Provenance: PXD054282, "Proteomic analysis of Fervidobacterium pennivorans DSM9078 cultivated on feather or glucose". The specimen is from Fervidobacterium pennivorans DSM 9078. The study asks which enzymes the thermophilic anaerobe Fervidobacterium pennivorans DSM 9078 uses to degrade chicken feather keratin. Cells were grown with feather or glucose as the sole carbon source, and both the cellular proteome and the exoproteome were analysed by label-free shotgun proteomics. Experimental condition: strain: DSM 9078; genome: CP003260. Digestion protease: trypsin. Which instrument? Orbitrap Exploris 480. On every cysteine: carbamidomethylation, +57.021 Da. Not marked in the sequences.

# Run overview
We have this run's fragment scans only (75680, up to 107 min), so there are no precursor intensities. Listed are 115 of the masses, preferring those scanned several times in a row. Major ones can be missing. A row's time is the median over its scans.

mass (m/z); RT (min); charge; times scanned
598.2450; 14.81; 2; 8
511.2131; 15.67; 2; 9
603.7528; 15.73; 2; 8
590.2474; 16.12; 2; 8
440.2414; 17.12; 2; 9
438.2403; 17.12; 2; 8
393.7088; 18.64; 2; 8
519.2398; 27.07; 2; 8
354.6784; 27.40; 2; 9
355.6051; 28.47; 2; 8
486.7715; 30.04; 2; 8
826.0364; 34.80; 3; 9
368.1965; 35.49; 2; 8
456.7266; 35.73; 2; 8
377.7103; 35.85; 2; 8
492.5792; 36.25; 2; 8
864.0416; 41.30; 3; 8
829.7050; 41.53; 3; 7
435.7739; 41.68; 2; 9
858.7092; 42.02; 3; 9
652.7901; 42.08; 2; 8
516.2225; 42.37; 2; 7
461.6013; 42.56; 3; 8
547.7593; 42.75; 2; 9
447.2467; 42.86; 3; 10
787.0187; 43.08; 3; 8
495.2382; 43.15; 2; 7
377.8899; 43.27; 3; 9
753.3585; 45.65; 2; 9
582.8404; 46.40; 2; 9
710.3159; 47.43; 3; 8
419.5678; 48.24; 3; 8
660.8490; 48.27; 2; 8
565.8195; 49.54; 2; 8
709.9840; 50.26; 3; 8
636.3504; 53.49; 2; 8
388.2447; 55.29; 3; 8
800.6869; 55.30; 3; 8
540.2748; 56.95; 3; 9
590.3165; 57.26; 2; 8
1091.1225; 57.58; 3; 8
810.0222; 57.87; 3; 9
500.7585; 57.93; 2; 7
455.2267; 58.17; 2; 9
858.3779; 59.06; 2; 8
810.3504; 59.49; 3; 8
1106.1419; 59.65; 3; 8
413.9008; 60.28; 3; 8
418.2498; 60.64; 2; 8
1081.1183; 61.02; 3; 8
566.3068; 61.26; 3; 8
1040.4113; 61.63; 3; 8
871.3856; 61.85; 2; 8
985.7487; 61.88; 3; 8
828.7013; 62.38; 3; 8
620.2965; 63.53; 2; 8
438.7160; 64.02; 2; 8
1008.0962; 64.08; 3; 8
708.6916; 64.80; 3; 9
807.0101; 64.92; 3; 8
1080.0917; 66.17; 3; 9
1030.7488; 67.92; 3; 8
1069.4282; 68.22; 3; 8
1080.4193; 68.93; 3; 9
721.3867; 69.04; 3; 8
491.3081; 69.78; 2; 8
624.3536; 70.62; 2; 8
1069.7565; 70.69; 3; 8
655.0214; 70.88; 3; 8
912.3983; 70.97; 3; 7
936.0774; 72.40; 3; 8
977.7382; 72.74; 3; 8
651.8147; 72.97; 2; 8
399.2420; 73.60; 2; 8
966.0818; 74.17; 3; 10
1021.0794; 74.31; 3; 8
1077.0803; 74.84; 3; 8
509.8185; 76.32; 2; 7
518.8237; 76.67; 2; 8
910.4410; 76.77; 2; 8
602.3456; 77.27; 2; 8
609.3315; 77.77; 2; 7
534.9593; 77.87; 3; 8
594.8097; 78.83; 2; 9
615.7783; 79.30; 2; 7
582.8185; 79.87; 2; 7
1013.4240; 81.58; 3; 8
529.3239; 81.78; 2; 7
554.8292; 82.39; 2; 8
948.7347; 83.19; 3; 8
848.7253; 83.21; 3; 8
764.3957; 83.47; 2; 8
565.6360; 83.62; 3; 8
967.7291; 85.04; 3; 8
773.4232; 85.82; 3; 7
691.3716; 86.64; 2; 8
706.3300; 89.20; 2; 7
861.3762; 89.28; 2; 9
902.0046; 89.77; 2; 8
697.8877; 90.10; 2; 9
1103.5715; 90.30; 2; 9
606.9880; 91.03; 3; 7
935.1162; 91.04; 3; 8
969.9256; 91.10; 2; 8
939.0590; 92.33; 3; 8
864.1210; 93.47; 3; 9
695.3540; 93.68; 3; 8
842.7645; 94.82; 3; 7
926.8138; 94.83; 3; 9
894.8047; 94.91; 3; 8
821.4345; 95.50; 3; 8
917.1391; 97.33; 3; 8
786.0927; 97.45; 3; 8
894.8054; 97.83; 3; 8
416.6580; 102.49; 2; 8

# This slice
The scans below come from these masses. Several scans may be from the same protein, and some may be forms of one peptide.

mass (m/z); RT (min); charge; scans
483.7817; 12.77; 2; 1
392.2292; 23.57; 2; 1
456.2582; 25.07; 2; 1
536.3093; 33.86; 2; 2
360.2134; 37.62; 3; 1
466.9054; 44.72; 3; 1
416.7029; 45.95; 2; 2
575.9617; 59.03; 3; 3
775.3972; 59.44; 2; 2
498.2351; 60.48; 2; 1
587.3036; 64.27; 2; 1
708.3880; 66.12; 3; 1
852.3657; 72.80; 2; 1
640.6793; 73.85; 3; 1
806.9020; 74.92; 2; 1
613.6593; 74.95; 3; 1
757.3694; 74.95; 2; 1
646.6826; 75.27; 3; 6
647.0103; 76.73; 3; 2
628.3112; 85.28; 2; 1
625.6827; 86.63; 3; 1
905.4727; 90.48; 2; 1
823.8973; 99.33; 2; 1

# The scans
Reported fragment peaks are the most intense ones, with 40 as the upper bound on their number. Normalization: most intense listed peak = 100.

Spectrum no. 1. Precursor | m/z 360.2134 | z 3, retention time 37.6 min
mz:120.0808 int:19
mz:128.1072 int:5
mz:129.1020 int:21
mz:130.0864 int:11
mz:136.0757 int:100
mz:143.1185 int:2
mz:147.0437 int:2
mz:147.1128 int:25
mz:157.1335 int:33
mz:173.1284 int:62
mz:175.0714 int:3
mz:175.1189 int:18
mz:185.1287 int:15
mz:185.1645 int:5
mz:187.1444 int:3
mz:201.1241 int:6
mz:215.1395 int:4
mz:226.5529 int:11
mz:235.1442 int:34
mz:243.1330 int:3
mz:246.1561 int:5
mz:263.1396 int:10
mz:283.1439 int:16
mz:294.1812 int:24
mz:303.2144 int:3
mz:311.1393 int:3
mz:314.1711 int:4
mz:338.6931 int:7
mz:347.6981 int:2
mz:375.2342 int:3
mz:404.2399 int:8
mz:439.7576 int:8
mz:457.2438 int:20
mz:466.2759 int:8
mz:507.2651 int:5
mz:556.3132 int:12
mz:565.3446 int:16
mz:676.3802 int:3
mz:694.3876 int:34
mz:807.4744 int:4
Fragment assignments: 175.1189 y1, 303.2144 y2, 466.2759 y3, 565.3446 y4, 694.3876 y5, 347.6981 y5 2+, 807.4744 y6, 404.2399 y6 2+, 439.7576 y7 2+, 201.1241 b2, 676.3802 y5-H2O, 338.6931 y5-H2O 2+, 173.1284 a2, 157.1335 internal-IA-CO, 185.1287 internal-IA, 215.1395 internal-LE-CO, 235.1442 internal-VY-CO, 243.1330 internal-LE, 263.1396 internal-VY, 314.1711 internal-ALE, 136.0757 imm. Y
Proposed peptide: SIALEVYKR (confidence 99%)
Source protein: Uncharacterized protein (Ferpe_0929, H9UBZ7)

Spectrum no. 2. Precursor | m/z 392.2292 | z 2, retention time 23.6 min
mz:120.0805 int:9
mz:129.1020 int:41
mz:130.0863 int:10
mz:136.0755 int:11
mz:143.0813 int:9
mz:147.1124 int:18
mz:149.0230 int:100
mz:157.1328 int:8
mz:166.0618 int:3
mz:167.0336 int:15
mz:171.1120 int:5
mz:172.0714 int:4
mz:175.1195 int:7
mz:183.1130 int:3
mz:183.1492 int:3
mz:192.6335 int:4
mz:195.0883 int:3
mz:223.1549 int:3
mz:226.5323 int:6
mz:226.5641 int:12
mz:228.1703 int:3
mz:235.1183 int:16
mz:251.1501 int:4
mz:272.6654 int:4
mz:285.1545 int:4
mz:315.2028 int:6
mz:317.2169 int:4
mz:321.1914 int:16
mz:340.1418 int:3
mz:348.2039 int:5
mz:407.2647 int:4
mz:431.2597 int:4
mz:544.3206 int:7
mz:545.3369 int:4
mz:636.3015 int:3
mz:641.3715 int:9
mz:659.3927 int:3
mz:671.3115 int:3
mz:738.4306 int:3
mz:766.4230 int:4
Fragment assignments: 147.1124 y1, 407.2647 y3, 544.3206 y4, 272.6654 y4 2+, 641.3715 y5, 321.1914 y5 2+, 143.0813 b2, 129.1020 y1-H2O, 130.0863 y1-NH3, 348.2039 internal-PHL, 120.0805 imm. F
Proposed peptide: AAPHLFK (confidence 45%); else AAPHIFK (confidence 45%)
Source protein: ABC-type Fe3+-hydroxamate transport system, periplasmic component (Ferpe_0795, H9UBL8)

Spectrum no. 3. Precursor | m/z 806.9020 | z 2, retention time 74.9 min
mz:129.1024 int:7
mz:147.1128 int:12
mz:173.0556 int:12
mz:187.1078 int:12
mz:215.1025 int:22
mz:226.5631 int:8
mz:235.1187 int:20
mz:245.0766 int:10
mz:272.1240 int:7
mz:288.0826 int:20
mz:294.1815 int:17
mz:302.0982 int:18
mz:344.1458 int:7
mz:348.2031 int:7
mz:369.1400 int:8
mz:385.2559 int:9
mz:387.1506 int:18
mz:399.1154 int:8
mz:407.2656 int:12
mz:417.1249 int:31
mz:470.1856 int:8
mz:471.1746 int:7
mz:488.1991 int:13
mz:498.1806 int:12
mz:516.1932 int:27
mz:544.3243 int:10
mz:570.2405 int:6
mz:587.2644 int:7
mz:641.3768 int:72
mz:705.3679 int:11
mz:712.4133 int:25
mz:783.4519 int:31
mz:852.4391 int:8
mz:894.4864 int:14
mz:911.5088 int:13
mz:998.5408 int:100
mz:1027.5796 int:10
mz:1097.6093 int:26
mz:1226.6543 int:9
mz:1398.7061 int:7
Fragment assignments: 147.1128 y1, 294.1815 y2, 407.2656 y3, 544.3243 y4, 641.3768 y5, 712.4133 y6, 783.4519 y7, 911.5088 y8, 998.5408 y9, 1097.6093 y10, 1226.6543 y11, 1398.7061 y13, 215.1025 b2, 272.1240 b3, 387.1506 b4, 516.1932 b5, 129.1024 y1-H2O, 894.4864 y8-NH3, 369.1400 b4-H2O, 498.1806 b5-H2O, 187.1078 a2, 488.1991 a5, 173.0556 internal-DG, 235.1187 internal-PH, 245.0766 internal-DE, 288.0826 internal-DGD, 302.0982 internal-GDE, 344.1458 internal-DEV, 348.2031 internal-PHL, 417.1249 internal-DGDE
Proposed peptide: VDGDEVSQAAPHLFK (confidence 50%); else VDGDEVSQAAPHIFK (confidence 50%)
Source protein: ABC-type Fe3+-hydroxamate transport system, periplasmic component (Ferpe_0795, H9UBL8)

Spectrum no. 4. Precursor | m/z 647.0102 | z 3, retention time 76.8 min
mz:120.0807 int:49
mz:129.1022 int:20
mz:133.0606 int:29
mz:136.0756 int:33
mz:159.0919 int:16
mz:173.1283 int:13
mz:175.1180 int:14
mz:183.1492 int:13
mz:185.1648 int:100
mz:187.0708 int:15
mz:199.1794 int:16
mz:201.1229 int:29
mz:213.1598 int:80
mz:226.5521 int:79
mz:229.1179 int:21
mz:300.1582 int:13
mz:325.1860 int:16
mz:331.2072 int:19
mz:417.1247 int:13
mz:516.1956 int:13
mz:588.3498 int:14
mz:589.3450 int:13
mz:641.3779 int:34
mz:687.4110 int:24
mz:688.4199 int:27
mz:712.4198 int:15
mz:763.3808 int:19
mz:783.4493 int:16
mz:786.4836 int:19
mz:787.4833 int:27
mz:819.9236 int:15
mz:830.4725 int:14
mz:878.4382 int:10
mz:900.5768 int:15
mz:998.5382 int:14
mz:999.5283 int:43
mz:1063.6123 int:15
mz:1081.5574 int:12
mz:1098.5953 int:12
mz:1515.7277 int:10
Fragment assignments: 641.3779 y5, 712.4198 y6, 783.4493 y7, 999.5283 y9, 1098.5953 y10, 213.1598 b2, 129.1022 y1-H2O, 1515.7277 b15-NH3, 185.1648 a2, 417.1247 internal-DGDE, 120.0807 imm. F
Proposed peptide: VLIVDGDEVSQ[Deamidated]AAPHLFK (confidence 45%); else VLIVDGDEVSQ[Deamidated]AAPHIFK (confidence 45%)
Source protein: ABC-type Fe3+-hydroxamate transport system, periplasmic component (Ferpe_0795, H9UBL8)

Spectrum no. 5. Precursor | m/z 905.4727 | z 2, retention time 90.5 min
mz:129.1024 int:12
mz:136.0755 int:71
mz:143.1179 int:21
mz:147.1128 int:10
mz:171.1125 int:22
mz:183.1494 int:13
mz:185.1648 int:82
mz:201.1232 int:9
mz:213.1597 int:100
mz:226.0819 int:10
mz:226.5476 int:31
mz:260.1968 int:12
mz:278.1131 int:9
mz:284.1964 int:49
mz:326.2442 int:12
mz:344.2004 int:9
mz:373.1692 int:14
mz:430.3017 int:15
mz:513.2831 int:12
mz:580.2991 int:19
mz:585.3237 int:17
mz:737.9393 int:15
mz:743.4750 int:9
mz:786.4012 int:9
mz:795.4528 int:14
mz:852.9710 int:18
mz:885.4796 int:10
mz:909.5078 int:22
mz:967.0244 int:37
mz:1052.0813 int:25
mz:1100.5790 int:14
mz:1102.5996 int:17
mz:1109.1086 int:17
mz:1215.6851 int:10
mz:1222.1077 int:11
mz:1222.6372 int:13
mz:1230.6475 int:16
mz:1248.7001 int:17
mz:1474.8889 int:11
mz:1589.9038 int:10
Fragment assignments: 513.2831 y4, 213.1597 b2, 326.2442 b3, 185.1648 a2
Proposed peptide: VLIVDGDEVSQAAPHLF (confidence 30%); else VLIVDGDEVSQAAPHIF (confidence 30%)
Source protein: ABC-type Fe3+-hydroxamate transport system, periplasmic component (Ferpe_0795, H9UBL8), if the peptide is right

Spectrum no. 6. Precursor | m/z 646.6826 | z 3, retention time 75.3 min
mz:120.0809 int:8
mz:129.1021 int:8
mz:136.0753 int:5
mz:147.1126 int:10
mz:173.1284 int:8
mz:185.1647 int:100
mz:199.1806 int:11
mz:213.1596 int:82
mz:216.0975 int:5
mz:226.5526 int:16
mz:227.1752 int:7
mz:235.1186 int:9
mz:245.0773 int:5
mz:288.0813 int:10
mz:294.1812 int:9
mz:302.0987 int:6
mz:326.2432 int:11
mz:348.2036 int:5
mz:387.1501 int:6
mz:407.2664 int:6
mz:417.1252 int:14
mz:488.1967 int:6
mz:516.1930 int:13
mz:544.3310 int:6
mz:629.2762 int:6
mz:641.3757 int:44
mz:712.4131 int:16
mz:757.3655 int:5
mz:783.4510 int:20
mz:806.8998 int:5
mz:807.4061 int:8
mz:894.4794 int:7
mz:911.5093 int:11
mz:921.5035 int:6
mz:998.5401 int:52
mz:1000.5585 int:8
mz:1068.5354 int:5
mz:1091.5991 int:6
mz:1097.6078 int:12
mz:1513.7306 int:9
Fragment assignments: 147.1126 y1, 294.1812 y2, 407.2664 y3, 641.3757 y5, 712.4131 y6, 783.4510 y7, 911.5093 y8, 998.5401 y9, 1097.6078 y10, 1513.7306 y14, 757.3655 y14 2+, 806.8998 y15 2+, 213.1596 b2, 326.2432 b3, 129.1021 y1-H2O, 894.4794 y8-NH3, 185.1647 a2, 199.1806 internal-LI-CO, 216.0975 internal-SQ, 227.1752 internal-LI, 235.1186 internal-PH, 245.0773 internal-DE, 288.0813 internal-DGD, 302.0987 internal-GDE, 348.2036 internal-PHL, 387.1501 internal-VDGD, 417.1252 internal-DGDE, 120.0809 imm. F, 807.4061 y15 2+ iso1
Proposed peptide: VLIVDGDEVSQAAPHLFK (confidence 50%); else VLIVDGDEVSQAAPHIFK (confidence 50%)
Source protein: ABC-type Fe3+-hydroxamate transport system, periplasmic component (Ferpe_0795, H9UBL8)

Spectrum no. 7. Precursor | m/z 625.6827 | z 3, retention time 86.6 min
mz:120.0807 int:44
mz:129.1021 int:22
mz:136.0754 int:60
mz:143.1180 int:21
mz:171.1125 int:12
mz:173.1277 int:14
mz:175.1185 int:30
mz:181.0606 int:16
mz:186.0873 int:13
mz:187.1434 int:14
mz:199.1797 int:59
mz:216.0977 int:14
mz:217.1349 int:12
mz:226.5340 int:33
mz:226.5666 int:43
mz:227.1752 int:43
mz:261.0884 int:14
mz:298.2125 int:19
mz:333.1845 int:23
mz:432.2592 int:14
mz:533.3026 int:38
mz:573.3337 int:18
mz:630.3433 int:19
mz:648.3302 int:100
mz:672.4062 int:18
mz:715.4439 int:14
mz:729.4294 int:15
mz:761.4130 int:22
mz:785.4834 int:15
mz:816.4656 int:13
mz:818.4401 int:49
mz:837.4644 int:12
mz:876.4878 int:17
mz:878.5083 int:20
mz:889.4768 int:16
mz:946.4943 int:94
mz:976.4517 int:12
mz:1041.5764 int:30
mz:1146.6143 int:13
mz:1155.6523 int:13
Fragment assignments: 175.1185 y1, 333.1845 y3, 432.2592 y4, 533.3026 y5, 648.3302 y6, 761.4130 y7, 818.4401 y8, 889.4768 y9, 946.4943 y10, 1146.6143 y12, 227.1752 b2, 298.2125 b3, 729.4294 b7, 816.4656 b8, 1041.5764 y11-H2O, 199.1797 a2, 143.1180 internal-IG-CO, 171.1125 internal-IG, 186.0873 internal-GQ, 216.0977 internal-QS, 120.0807 imm. F
Proposed peptide: LIAFVGQSIGAGIDTVSAR (confidence 99%)
Source protein: Uncharacterized protein (Ferpe_0929, H9UBZ7)

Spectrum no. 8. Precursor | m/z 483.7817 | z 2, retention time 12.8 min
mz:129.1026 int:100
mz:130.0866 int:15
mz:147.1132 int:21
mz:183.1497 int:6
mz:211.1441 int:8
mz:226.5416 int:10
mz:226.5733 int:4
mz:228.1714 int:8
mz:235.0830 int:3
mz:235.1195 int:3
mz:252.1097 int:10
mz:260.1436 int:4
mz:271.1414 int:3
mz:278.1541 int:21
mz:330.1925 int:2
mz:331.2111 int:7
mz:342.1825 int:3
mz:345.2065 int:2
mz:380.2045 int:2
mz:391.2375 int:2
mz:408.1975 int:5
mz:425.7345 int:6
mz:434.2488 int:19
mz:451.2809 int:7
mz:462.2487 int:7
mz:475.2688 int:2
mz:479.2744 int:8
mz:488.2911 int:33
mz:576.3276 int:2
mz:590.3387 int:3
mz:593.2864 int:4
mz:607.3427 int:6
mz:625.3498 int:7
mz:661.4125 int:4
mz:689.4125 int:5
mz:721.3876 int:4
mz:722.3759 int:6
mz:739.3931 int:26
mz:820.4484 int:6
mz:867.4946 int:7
Fragment assignments: 147.1132 y1, 278.1541 y2, 391.2375 y3, 488.2911 y4, 625.3498 y5, 739.3931 y6, 867.4946 y7, 434.2488 y7 2+, 228.1714 b2, 479.2744 b4, 576.3276 b5, 689.4125 b6, 345.2065 b6 2+, 820.4484 b7, 129.1026 y1-H2O, 130.0866 y1-NH3, 260.1436 y2-H2O, 425.7345 y7-NH3 2+, 211.1441 b2-NH3, 462.2487 b4-NH3, 451.2809 a4, 661.4125 a6, 475.2688 parent-NH3 2+, 235.1195 internal-HP, 252.1097 internal-NH, 380.2045 internal-KNH
Proposed peptide: VKNHPIMK (confidence 99%)
Source protein: ABC-type Fe3+-hydroxamate transport system, periplasmic component (Ferpe_0795, H9UBL8)

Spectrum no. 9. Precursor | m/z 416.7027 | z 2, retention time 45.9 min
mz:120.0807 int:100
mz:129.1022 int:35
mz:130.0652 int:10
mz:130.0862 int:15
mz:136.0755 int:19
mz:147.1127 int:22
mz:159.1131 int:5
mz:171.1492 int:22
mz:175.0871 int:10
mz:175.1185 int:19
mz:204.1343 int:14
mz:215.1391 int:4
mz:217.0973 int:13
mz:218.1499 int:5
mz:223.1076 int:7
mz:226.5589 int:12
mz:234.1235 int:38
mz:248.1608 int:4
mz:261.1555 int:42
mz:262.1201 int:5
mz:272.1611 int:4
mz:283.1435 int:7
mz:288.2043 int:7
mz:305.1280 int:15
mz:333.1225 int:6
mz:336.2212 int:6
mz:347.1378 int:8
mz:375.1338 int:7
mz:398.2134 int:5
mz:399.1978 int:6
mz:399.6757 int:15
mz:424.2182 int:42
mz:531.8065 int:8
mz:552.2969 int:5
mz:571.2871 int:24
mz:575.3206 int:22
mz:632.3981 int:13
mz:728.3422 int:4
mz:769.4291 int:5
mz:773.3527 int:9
Fragment assignments: 147.1127 y1, 204.1343 y2, 261.1555 y3, 424.2182 y4, 571.2871 y5, 262.1201 b2, 129.1022 y1-H2O, 130.0862 y1-NH3, 234.1235 a2, 120.0807 imm. F, 136.0755 imm. Y
Proposed peptide: NFFYGGK (confidence 99%)
Source protein: ABC-type Fe3+-hydroxamate transport system, periplasmic component (Ferpe_0795, H9UBL8)

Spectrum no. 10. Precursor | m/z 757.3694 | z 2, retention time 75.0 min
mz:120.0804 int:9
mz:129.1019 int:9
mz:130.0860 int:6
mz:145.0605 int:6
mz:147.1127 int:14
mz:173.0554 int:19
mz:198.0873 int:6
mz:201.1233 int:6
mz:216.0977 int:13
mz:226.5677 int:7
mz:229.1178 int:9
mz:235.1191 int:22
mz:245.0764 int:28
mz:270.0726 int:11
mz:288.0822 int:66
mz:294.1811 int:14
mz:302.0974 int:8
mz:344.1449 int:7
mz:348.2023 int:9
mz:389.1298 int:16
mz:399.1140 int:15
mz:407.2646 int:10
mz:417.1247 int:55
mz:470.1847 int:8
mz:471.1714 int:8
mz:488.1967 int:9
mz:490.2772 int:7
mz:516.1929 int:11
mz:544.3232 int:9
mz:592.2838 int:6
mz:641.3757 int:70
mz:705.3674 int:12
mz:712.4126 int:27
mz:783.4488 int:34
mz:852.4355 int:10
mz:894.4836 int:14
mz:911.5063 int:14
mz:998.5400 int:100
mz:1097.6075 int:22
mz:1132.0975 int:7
Fragment assignments: 147.1127 y1, 294.1811 y2, 407.2646 y3, 544.3232 y4, 641.3757 y5, 712.4126 y6, 783.4488 y7, 911.5063 y8, 998.5400 y9, 1097.6075 y10, 173.0554 b2, 288.0822 b3, 417.1247 b4, 516.1929 b5, 129.1019 y1-H2O, 130.0860 y1-NH3, 894.4836 y8-NH3, 270.0726 b3-H2O, 399.1140 b4-H2O, 145.0605 a2, 389.1298 a4, 488.1967 a5, 198.0873 internal-SQ-H2O, 201.1233 internal-EV-CO, 216.0977 internal-SQ, 229.1178 internal-EV, 235.1191 internal-PH, 245.0764 internal-DE, 302.0974 internal-GDE, 344.1449 internal-DEV, 348.2023 internal-PHL, 120.0804 imm. F
Proposed peptide: DGDEVSQAAPHLFK (confidence 50%); else DGDEVSQAAPHIFK (confidence 50%)
Source protein: ABC-type Fe3+-hydroxamate transport system, periplasmic component (Ferpe_0795, H9UBL8)

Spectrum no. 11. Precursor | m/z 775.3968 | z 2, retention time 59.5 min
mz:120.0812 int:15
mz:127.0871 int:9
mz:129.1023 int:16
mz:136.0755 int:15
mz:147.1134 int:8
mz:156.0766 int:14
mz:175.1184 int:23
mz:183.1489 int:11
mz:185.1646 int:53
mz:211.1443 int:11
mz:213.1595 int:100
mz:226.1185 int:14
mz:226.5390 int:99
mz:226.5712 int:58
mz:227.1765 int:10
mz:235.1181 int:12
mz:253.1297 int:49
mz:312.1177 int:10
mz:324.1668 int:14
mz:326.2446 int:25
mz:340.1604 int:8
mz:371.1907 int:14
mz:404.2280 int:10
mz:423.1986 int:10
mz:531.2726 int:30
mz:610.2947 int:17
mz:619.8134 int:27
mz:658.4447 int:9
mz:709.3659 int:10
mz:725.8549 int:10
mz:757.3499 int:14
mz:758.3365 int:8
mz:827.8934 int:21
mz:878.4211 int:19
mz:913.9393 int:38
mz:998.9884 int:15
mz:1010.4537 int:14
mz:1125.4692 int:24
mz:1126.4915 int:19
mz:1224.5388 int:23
Fragment assignments: 156.0766 y1, 253.1297 y2, 324.1668 y3, 610.2947 y6, 709.3659 y7, 1010.4537 y10, 1224.5388 y12, 725.8549 y14 2+, 213.1595 b2, 326.2446 b3, 235.1181 y2-H2O, 185.1646 a2
Proposed peptide: VLIVDGDEVSQAAPH (confidence 99%)
Source protein: ABC-type Fe3+-hydroxamate transport system, periplasmic component (Ferpe_0795, H9UBL8)

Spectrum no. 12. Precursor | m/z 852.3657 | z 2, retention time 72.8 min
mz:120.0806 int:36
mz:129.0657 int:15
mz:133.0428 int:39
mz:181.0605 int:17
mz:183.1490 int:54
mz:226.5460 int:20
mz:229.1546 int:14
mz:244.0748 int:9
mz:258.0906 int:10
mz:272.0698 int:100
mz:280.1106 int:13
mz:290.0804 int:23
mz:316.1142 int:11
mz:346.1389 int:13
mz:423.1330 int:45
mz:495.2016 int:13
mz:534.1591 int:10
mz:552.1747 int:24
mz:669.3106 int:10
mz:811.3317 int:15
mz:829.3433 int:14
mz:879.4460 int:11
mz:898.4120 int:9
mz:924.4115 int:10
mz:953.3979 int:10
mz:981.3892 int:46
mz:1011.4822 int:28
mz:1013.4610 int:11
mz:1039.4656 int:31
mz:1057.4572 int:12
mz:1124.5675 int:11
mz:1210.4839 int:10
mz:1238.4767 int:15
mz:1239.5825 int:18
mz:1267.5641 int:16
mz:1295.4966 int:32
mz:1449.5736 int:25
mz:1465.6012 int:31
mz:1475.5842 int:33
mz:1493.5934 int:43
Fragment assignments: no ion series assigned
Proposed peptide: not identified

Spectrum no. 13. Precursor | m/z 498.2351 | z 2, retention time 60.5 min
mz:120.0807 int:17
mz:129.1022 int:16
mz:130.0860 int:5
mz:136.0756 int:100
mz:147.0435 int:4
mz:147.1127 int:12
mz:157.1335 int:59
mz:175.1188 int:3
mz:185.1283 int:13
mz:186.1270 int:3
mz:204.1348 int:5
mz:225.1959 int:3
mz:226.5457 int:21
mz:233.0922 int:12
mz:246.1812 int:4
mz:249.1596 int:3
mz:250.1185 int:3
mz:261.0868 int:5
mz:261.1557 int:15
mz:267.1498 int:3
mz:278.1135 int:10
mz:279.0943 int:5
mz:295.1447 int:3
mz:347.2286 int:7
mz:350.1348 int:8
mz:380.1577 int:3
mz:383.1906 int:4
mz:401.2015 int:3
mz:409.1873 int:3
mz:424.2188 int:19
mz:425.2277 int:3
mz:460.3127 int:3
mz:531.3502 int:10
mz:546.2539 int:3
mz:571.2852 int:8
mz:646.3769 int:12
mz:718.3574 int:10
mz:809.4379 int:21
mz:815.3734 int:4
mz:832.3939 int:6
Relative to scan 9, the neutral mass is about 163.06 Da heavier. Shared peaks include scan 9's y1, y2, y3, y4 and y5.
Fragment assignments: 147.1127 y1, 204.1348 y2, 261.1557 y3, 424.2188 y4, 571.2852 y5, 718.3574 y6, 832.3939 y7, 278.1135 b2, 129.1022 y1-H2O, 130.0860 y1-NH3, 815.3734 y7-NH3, 261.0868 b2-NH3, 250.1185 a2, 267.1498 internal-FF-CO, 295.1447 internal-FF, 409.1873 internal-NFF, 120.0807 imm. F, 136.0756 imm. Y
Proposed peptide: YNFFYGGK (confidence 99%)
Source protein: ABC-type Fe3+-hydroxamate transport system, periplasmic component (Ferpe_0795, H9UBL8)

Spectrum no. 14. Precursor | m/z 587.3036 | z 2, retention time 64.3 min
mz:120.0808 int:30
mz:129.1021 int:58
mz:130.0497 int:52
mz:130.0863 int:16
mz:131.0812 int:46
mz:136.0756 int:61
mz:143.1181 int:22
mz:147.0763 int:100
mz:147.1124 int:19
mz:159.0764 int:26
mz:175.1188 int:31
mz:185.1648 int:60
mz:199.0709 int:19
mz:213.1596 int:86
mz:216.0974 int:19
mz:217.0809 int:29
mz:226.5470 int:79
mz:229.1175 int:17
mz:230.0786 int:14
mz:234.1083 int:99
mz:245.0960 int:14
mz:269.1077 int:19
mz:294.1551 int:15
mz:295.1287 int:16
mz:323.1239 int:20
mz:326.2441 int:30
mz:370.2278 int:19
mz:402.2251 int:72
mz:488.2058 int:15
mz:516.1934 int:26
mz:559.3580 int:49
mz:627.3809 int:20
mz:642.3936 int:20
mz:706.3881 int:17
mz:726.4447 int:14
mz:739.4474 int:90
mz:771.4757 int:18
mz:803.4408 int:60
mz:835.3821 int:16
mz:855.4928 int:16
Relative to scan 11, this peptide measures about 376.19 Da lighter. Shared peaks include that scan's b2 and b3. Moved by the same mass: scan 11's y6 to 234.1083 (y2 here).
Fragment assignments: 147.0763 y1, 234.1083 y2, 213.1596 b2, 326.2441 b3, 130.0497 y1-NH3, 216.0974 y2-H2O, 217.0809 y2-NH3, 185.1648 a2
Proposed peptide: VLIVDGDEVSQ (confidence 75%)
Source protein: ABC-type Fe3+-hydroxamate transport system, periplasmic component (Ferpe_0795, H9UBL8), if the peptide is right

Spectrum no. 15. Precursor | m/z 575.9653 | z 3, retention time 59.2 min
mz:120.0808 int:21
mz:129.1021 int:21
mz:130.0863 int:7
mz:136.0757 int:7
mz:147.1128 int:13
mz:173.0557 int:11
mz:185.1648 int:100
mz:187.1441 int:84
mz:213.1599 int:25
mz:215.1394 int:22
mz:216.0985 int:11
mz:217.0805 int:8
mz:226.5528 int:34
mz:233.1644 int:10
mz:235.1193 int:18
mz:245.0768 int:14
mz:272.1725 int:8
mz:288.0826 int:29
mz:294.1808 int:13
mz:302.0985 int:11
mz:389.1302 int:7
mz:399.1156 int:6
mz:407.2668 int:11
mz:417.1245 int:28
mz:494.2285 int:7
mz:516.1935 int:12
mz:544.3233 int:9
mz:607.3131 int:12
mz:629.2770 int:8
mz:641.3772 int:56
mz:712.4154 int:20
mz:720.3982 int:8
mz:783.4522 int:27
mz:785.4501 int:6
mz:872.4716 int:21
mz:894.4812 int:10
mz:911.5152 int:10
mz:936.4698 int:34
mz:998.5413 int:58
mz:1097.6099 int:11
Fragment assignments: 147.1128 y1, 294.1808 y2, 407.2668 y3, 544.3233 y4, 641.3772 y5, 712.4154 y6, 783.4522 y7, 911.5152 y8, 998.5413 y9, 1097.6099 y10, 213.1599 b2, 629.2770 b6, 129.1021 y1-H2O, 130.0863 y1-NH3, 894.4812 y8-NH3, 185.1648 a2, 173.0557 internal-DG, 216.0985 internal-SQ, 217.0805 internal-DE-CO, 235.1193 internal-PH, 245.0768 internal-DE, 288.0826 internal-DGD, 302.0985 internal-GDE, 417.1245 internal-DGDE, 120.0808 imm. F
Proposed peptide: IVDGDEVSQAAPHLFK (confidence 50%); else IVDGDEVSQAAPHIFK (confidence 50%)
Source protein: ABC-type Fe3+-hydroxamate transport system, periplasmic component (Ferpe_0795, H9UBL8)

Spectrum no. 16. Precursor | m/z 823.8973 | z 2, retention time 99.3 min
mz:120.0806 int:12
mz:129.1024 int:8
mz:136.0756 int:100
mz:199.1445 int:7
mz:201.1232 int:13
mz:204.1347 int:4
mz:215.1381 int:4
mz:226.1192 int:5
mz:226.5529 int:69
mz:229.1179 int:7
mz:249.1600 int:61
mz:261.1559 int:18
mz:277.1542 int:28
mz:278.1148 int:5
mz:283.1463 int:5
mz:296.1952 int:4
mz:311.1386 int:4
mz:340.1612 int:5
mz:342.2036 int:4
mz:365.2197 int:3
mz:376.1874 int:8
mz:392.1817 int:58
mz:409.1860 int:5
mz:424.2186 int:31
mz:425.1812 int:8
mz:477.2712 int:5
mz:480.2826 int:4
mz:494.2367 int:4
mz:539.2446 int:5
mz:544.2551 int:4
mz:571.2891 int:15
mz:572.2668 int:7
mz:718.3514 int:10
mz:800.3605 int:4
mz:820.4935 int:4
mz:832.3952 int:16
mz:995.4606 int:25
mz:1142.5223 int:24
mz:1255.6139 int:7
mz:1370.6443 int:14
Against scan 13, the neutral mass is about 651.32 Da heavier. The peaks in common include that scan's y2, y3, y4, y5, y6 and y7.
Fragment assignments: 204.1347 y2, 261.1559 y3, 424.2186 y4, 571.2891 y5, 718.3514 y6, 832.3952 y7, 995.4606 y8, 1142.5223 y9, 1255.6139 y10, 1370.6443 y11, 277.1542 b2, 392.1817 b3, 129.1024 y1-H2O, 249.1600 a2, 201.1232 internal-LD-CO, 229.1179 internal-LD, 278.1148 internal-YN, 283.1463 internal-FY-CO, 311.1386 internal-FY, 342.2036 internal-LDI, 376.1874 internal-DIF, 409.1860 internal-NFF, 425.1812 internal-FYN, 120.0806 imm. F, 136.0756 imm. Y
Proposed peptide: YLDIFYNFFYGGK (confidence 99%)
Source protein: ABC-type Fe3+-hydroxamate transport system, periplasmic component (Ferpe_0795, H9UBL8)

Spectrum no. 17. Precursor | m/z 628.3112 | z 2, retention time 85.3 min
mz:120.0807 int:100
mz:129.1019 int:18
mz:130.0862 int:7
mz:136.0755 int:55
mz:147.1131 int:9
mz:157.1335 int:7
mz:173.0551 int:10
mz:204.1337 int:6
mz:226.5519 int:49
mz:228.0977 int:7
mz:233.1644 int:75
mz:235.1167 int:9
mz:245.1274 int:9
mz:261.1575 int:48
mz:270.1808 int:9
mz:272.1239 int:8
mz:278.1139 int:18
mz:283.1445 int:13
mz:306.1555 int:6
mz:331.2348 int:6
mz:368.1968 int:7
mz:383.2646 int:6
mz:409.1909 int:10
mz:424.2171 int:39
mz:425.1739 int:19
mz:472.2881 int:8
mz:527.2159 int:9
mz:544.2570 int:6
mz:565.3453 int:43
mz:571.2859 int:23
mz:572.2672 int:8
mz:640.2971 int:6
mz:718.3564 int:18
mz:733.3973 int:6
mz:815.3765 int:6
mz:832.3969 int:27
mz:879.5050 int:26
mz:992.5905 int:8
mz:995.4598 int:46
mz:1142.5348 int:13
Compared with scan 13, the neutral mass is about 260.15 Da heavier. Recurring here: that scan's y1, y2, y5 and y6.
Fragment assignments: 147.1131 y1, 204.1337 y2, 571.2859 y5, 718.3564 y6, 1142.5348 y9, 261.1575 b2, 424.2171 b3, 832.3969 b6, 995.4598 b7, 129.1019 y1-H2O, 130.0862 y1-NH3, 815.3765 b6-NH3, 233.1644 a2, 278.1139 internal-YN, 120.0807 imm. F, 136.0755 imm. Y
Proposed peptide: IFYNFFYGGK (confidence 99%)
Source protein: ABC-type Fe3+-hydroxamate transport system, periplasmic component (Ferpe_0795, H9UBL8)

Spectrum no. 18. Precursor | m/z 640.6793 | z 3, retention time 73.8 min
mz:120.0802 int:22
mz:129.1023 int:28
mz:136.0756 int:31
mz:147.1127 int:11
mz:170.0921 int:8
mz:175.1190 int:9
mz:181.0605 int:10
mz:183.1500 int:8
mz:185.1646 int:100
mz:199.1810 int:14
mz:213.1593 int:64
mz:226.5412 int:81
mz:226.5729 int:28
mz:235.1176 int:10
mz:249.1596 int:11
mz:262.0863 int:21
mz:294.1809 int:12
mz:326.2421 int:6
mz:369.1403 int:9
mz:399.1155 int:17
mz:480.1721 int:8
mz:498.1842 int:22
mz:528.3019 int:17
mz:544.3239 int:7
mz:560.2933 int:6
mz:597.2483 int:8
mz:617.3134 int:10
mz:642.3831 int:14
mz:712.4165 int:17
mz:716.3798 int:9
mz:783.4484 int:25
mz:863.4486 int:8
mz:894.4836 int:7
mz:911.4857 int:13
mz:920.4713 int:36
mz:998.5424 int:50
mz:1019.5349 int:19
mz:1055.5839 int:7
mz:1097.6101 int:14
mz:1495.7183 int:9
Fragment assignments: 147.1127 y1, 294.1809 y2, 544.3239 y4, 712.4165 y6, 783.4484 y7, 998.5424 y9, 1097.6101 y10, 1495.7183 y14, 213.1593 b2, 326.2421 b3, 129.1023 y1-H2O, 894.4836 y8-NH3, 185.1646 a2, 235.1176 internal-PH, 369.1403 internal-VD[Dehydrated]GD, 399.1155 internal-D[Dehydrated]GDE, 120.0802 imm. F
Proposed peptide: VLIVD[Dehydrated]GDEVSQAAPHLFK (confidence 25%); else VLIVD[Dehydrated]GDEVSQAAPHIFK (confidence 25%); else VLIVDGD[Dehydrated]EVSQAAPHLFK (confidence 25%); else VLIVDGDE[Dehydrated]VSQAAPHLFK (confidence 20%)
Source protein: ABC-type Fe3+-hydroxamate transport system, periplasmic component (Ferpe_0795, H9UBL8)

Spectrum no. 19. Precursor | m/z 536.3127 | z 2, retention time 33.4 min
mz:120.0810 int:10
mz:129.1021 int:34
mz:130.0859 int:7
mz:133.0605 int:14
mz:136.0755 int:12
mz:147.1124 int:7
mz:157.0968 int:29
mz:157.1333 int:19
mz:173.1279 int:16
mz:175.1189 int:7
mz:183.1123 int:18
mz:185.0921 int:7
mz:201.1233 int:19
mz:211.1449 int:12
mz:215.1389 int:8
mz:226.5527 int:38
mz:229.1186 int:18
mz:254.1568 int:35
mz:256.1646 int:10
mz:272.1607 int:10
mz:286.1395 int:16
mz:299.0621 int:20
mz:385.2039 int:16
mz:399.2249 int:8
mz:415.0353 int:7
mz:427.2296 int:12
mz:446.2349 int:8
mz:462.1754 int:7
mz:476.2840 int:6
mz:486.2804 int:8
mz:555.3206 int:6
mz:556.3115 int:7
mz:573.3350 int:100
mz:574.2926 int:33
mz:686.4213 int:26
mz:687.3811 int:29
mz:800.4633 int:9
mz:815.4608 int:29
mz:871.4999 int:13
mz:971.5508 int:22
Fragment assignments: 147.1124 y1, 446.2349 y5, 574.2926 y7, 687.3811 y8, 800.4633 y9, 871.4999 y10, 201.1233 b2, 272.1607 b3, 129.1021 y1-H2O, 130.0859 y1-NH3, 183.1123 b2-H2O, 173.1279 a2
Proposed peptide: VTAILGANGAGK (confidence 99%)
Source protein: Amino acid/amide ABC transporter ATP-binding protein 2, HAAT family (Ferpe_0631, H9UB67)

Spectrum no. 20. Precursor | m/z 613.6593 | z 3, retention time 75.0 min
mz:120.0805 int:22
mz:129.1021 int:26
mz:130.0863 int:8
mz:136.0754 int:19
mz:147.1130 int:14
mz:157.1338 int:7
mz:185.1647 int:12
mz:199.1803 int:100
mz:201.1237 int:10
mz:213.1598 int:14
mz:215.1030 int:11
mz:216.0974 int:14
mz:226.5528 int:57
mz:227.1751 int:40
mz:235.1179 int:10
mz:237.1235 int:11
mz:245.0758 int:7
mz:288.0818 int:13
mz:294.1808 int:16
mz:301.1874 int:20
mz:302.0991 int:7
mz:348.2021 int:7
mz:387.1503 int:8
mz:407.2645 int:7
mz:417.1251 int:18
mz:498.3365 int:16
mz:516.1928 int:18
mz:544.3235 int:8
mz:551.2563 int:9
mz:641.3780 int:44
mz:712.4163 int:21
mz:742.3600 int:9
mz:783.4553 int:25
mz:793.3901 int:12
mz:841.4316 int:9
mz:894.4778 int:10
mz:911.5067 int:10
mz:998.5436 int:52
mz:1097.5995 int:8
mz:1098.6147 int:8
Fragment assignments: 147.1130 y1, 294.1808 y2, 407.2645 y3, 544.3235 y4, 641.3780 y5, 712.4163 y6, 783.4553 y7, 911.5067 y8, 998.5436 y9, 1097.5995 y10, 227.1751 b2, 742.3600 b7, 841.4316 b8, 129.1021 y1-H2O, 130.0863 y1-NH3, 348.2021 y6-NH3 2+, 894.4778 y8-NH3, 199.1803 a2, 185.1647 internal-IV-CO, 213.1598 internal-IV, 215.1030 internal-VD, 216.0974 internal-SQ, 235.1179 internal-PH, 245.0758 internal-DE, 288.0818 internal-DGD, 302.0991 internal-GDE, 387.1503 internal-VDGD, 417.1251 internal-DGDE, 120.0805 imm. F
Proposed peptide: LIVDGDEVSQAAPHLFK (confidence 50%); else LIVDGDEVSQAAPHIFK (confidence 50%)
Source protein: ABC-type Fe3+-hydroxamate transport system, periplasmic component (Ferpe_0795, H9UBL8)

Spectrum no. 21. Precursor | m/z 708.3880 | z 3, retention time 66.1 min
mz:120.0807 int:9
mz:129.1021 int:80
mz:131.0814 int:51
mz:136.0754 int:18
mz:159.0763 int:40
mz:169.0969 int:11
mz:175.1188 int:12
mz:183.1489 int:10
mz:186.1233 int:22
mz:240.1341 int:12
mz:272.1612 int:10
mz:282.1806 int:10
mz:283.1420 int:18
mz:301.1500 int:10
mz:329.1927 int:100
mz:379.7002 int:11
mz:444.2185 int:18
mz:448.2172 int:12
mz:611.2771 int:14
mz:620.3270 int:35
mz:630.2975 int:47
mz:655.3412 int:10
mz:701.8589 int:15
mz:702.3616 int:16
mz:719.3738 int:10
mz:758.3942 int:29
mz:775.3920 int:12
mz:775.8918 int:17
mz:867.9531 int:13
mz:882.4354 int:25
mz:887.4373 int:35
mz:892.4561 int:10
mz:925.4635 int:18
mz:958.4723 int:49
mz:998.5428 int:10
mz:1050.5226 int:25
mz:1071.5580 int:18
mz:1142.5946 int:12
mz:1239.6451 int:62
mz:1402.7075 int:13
Fragment assignments: 998.5428 y9, 186.1233 b2, 129.1021 y1-H2O, 169.0969 b2-NH3, 120.0807 imm. F
Proposed peptide: GKVLIVDGDEVSQAAPHLFK (confidence 25%); else GKVLIVDGDEVSQAAPHIFK (confidence 25%)
Source protein: ABC-type Fe3+-hydroxamate transport system, periplasmic component (Ferpe_0795, H9UBL8), if the peptide is right

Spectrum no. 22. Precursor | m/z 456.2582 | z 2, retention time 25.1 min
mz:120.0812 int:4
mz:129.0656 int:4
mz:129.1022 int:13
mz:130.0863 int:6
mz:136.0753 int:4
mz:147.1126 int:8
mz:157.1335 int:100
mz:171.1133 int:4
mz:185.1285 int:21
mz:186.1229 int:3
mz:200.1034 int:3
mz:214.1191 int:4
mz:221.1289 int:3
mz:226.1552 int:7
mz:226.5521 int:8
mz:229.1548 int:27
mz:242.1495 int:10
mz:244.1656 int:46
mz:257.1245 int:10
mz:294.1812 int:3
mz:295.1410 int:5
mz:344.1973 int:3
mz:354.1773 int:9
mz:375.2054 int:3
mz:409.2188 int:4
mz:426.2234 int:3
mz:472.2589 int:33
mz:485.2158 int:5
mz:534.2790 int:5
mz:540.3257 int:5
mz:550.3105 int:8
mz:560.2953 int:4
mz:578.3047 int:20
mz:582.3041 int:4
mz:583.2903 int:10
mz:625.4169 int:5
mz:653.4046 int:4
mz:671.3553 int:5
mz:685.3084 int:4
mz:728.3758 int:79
Fragment assignments: 147.1126 y1, 294.1812 y2, 200.1034 b2, 129.1022 y1-H2O, 130.0863 y1-NH3, 120.0812 imm. F
Proposed peptide: QAAPHLFK (confidence 15%); else QAAPHIFK (confidence 15%)
Source protein: ABC-type Fe3+-hydroxamate transport system, periplasmic component (Ferpe_0795, H9UBL8), if the peptide is right

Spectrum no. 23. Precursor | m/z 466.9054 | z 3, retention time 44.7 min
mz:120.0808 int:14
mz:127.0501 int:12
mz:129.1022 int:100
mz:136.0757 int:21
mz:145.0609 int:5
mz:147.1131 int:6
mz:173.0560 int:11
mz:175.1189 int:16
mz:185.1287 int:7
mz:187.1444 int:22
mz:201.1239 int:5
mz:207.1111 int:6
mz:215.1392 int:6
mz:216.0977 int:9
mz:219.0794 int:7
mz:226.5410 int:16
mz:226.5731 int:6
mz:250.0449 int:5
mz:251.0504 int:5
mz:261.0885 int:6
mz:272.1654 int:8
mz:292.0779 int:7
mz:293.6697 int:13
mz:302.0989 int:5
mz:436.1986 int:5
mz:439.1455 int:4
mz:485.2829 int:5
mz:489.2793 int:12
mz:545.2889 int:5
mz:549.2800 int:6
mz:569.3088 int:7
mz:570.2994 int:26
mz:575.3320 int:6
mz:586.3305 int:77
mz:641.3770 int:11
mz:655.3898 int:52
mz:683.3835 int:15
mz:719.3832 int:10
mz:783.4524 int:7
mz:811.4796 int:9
Fragment assignments: 147.1131 y1, 641.3770 y5, 783.4524 y7, 173.0560 b2, 302.0989 b3, 129.1022 y1-H2O, 145.0609 a2, 120.0808 imm. F
Proposed peptide: GDEVSQAAPHLFK (confidence 40%); else GDEVSQAAPHIFK (confidence 40%)
Source protein: ABC-type Fe3+-hydroxamate transport system, periplasmic component (Ferpe_0795, H9UBL8), if the peptide is right

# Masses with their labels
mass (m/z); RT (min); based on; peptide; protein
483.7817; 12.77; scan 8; VKNHPIMK; ABC-type Fe3+-hydroxamate transport system, periplasmic component (H9UBL8)
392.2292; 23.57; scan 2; AAPHLFK (I or L uncertain); ABC-type Fe3+-hydroxamate transport system, periplasmic component (H9UBL8)
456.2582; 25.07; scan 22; QAAPHLFK (only a guess); ABC-type Fe3+-hydroxamate transport system, periplasmic component (H9UBL8), if the peptide is right
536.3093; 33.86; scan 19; VTAILGANGAGK; Amino acid/amide ABC transporter ATP-binding protein 2, HAAT family (H9UB67)
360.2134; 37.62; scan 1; SIALEVYKR; Uncharacterized protein (H9UBZ7)
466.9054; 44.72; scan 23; GDEVSQAAPHLFK (only a guess); ABC-type Fe3+-hydroxamate transport system, periplasmic component (H9UBL8), if the peptide is right
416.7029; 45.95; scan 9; NFFYGGK; ABC-type Fe3+-hydroxamate transport system, periplasmic component (H9UBL8)
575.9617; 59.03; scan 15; IVDGDEVSQAAPHLFK (I or L uncertain); ABC-type Fe3+-hydroxamate transport system, periplasmic component (H9UBL8)
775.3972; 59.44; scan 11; VLIVDGDEVSQAAPH; ABC-type Fe3+-hydroxamate transport system, periplasmic component (H9UBL8)
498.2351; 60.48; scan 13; YNFFYGGK; ABC-type Fe3+-hydroxamate transport system, periplasmic component (H9UBL8)
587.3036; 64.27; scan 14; VLIVDGDEVSQ (uncertain); ABC-type Fe3+-hydroxamate transport system, periplasmic component (H9UBL8), if the peptide is right
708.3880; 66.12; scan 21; GKVLIVDGDEVSQAAPHLFK (only a guess); ABC-type Fe3+-hydroxamate transport system, periplasmic component (H9UBL8), if the peptide is right
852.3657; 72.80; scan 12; not assigned; -
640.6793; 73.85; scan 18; VLIVD[Dehydrated]GDEVSQAAPHLFK (site uncertain); ABC-type Fe3+-hydroxamate transport system, periplasmic component (H9UBL8)
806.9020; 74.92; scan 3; VDGDEVSQAAPHLFK (I or L uncertain); ABC-type Fe3+-hydroxamate transport system, periplasmic component (H9UBL8)
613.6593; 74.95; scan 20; LIVDGDEVSQAAPHLFK (I or L uncertain); ABC-type Fe3+-hydroxamate transport system, periplasmic component (H9UBL8)
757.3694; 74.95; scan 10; DGDEVSQAAPHLFK (I or L uncertain); ABC-type Fe3+-hydroxamate transport system, periplasmic component (H9UBL8)
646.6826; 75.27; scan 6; VLIVDGDEVSQAAPHLFK (I or L uncertain); ABC-type Fe3+-hydroxamate transport system, periplasmic component (H9UBL8)
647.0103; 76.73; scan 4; VLIVDGDEVSQ[Deamidated]AAPHLFK (I or L uncertain); ABC-type Fe3+-hydroxamate transport system, periplasmic component (H9UBL8)
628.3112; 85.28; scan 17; IFYNFFYGGK; ABC-type Fe3+-hydroxamate transport system, periplasmic component (H9UBL8)
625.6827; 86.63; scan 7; LIAFVGQSIGAGIDTVSAR; Uncharacterized protein (H9UBZ7)
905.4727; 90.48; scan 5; VLIVDGDEVSQAAPHLF (only a guess); ABC-type Fe3+-hydroxamate transport system, periplasmic component (H9UBL8), if the peptide is right
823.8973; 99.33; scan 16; YLDIFYNFFYGGK; ABC-type Fe3+-hydroxamate transport system, periplasmic component (H9UBL8)

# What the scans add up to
- Scans 1 and 7: 2 peptides of Uncharacterized protein (Ferpe_0929, H9UBZ7). These scans cover residues 72-90 and 133-141 of its 218 residues.
- Scans 2, 3, 4, 6, 8, 9, 10, 11, 13, 15, 16, 17, 18 and 20: 12 peptides of ABC-type Fe3+-hydroxamate transport system, periplasmic component (Ferpe_0795, H9UBL8). These scans cover residues 255-262 and 272-302 of its 302 residues. Scans 5, 14, 21, 22 and 23 may belong here too.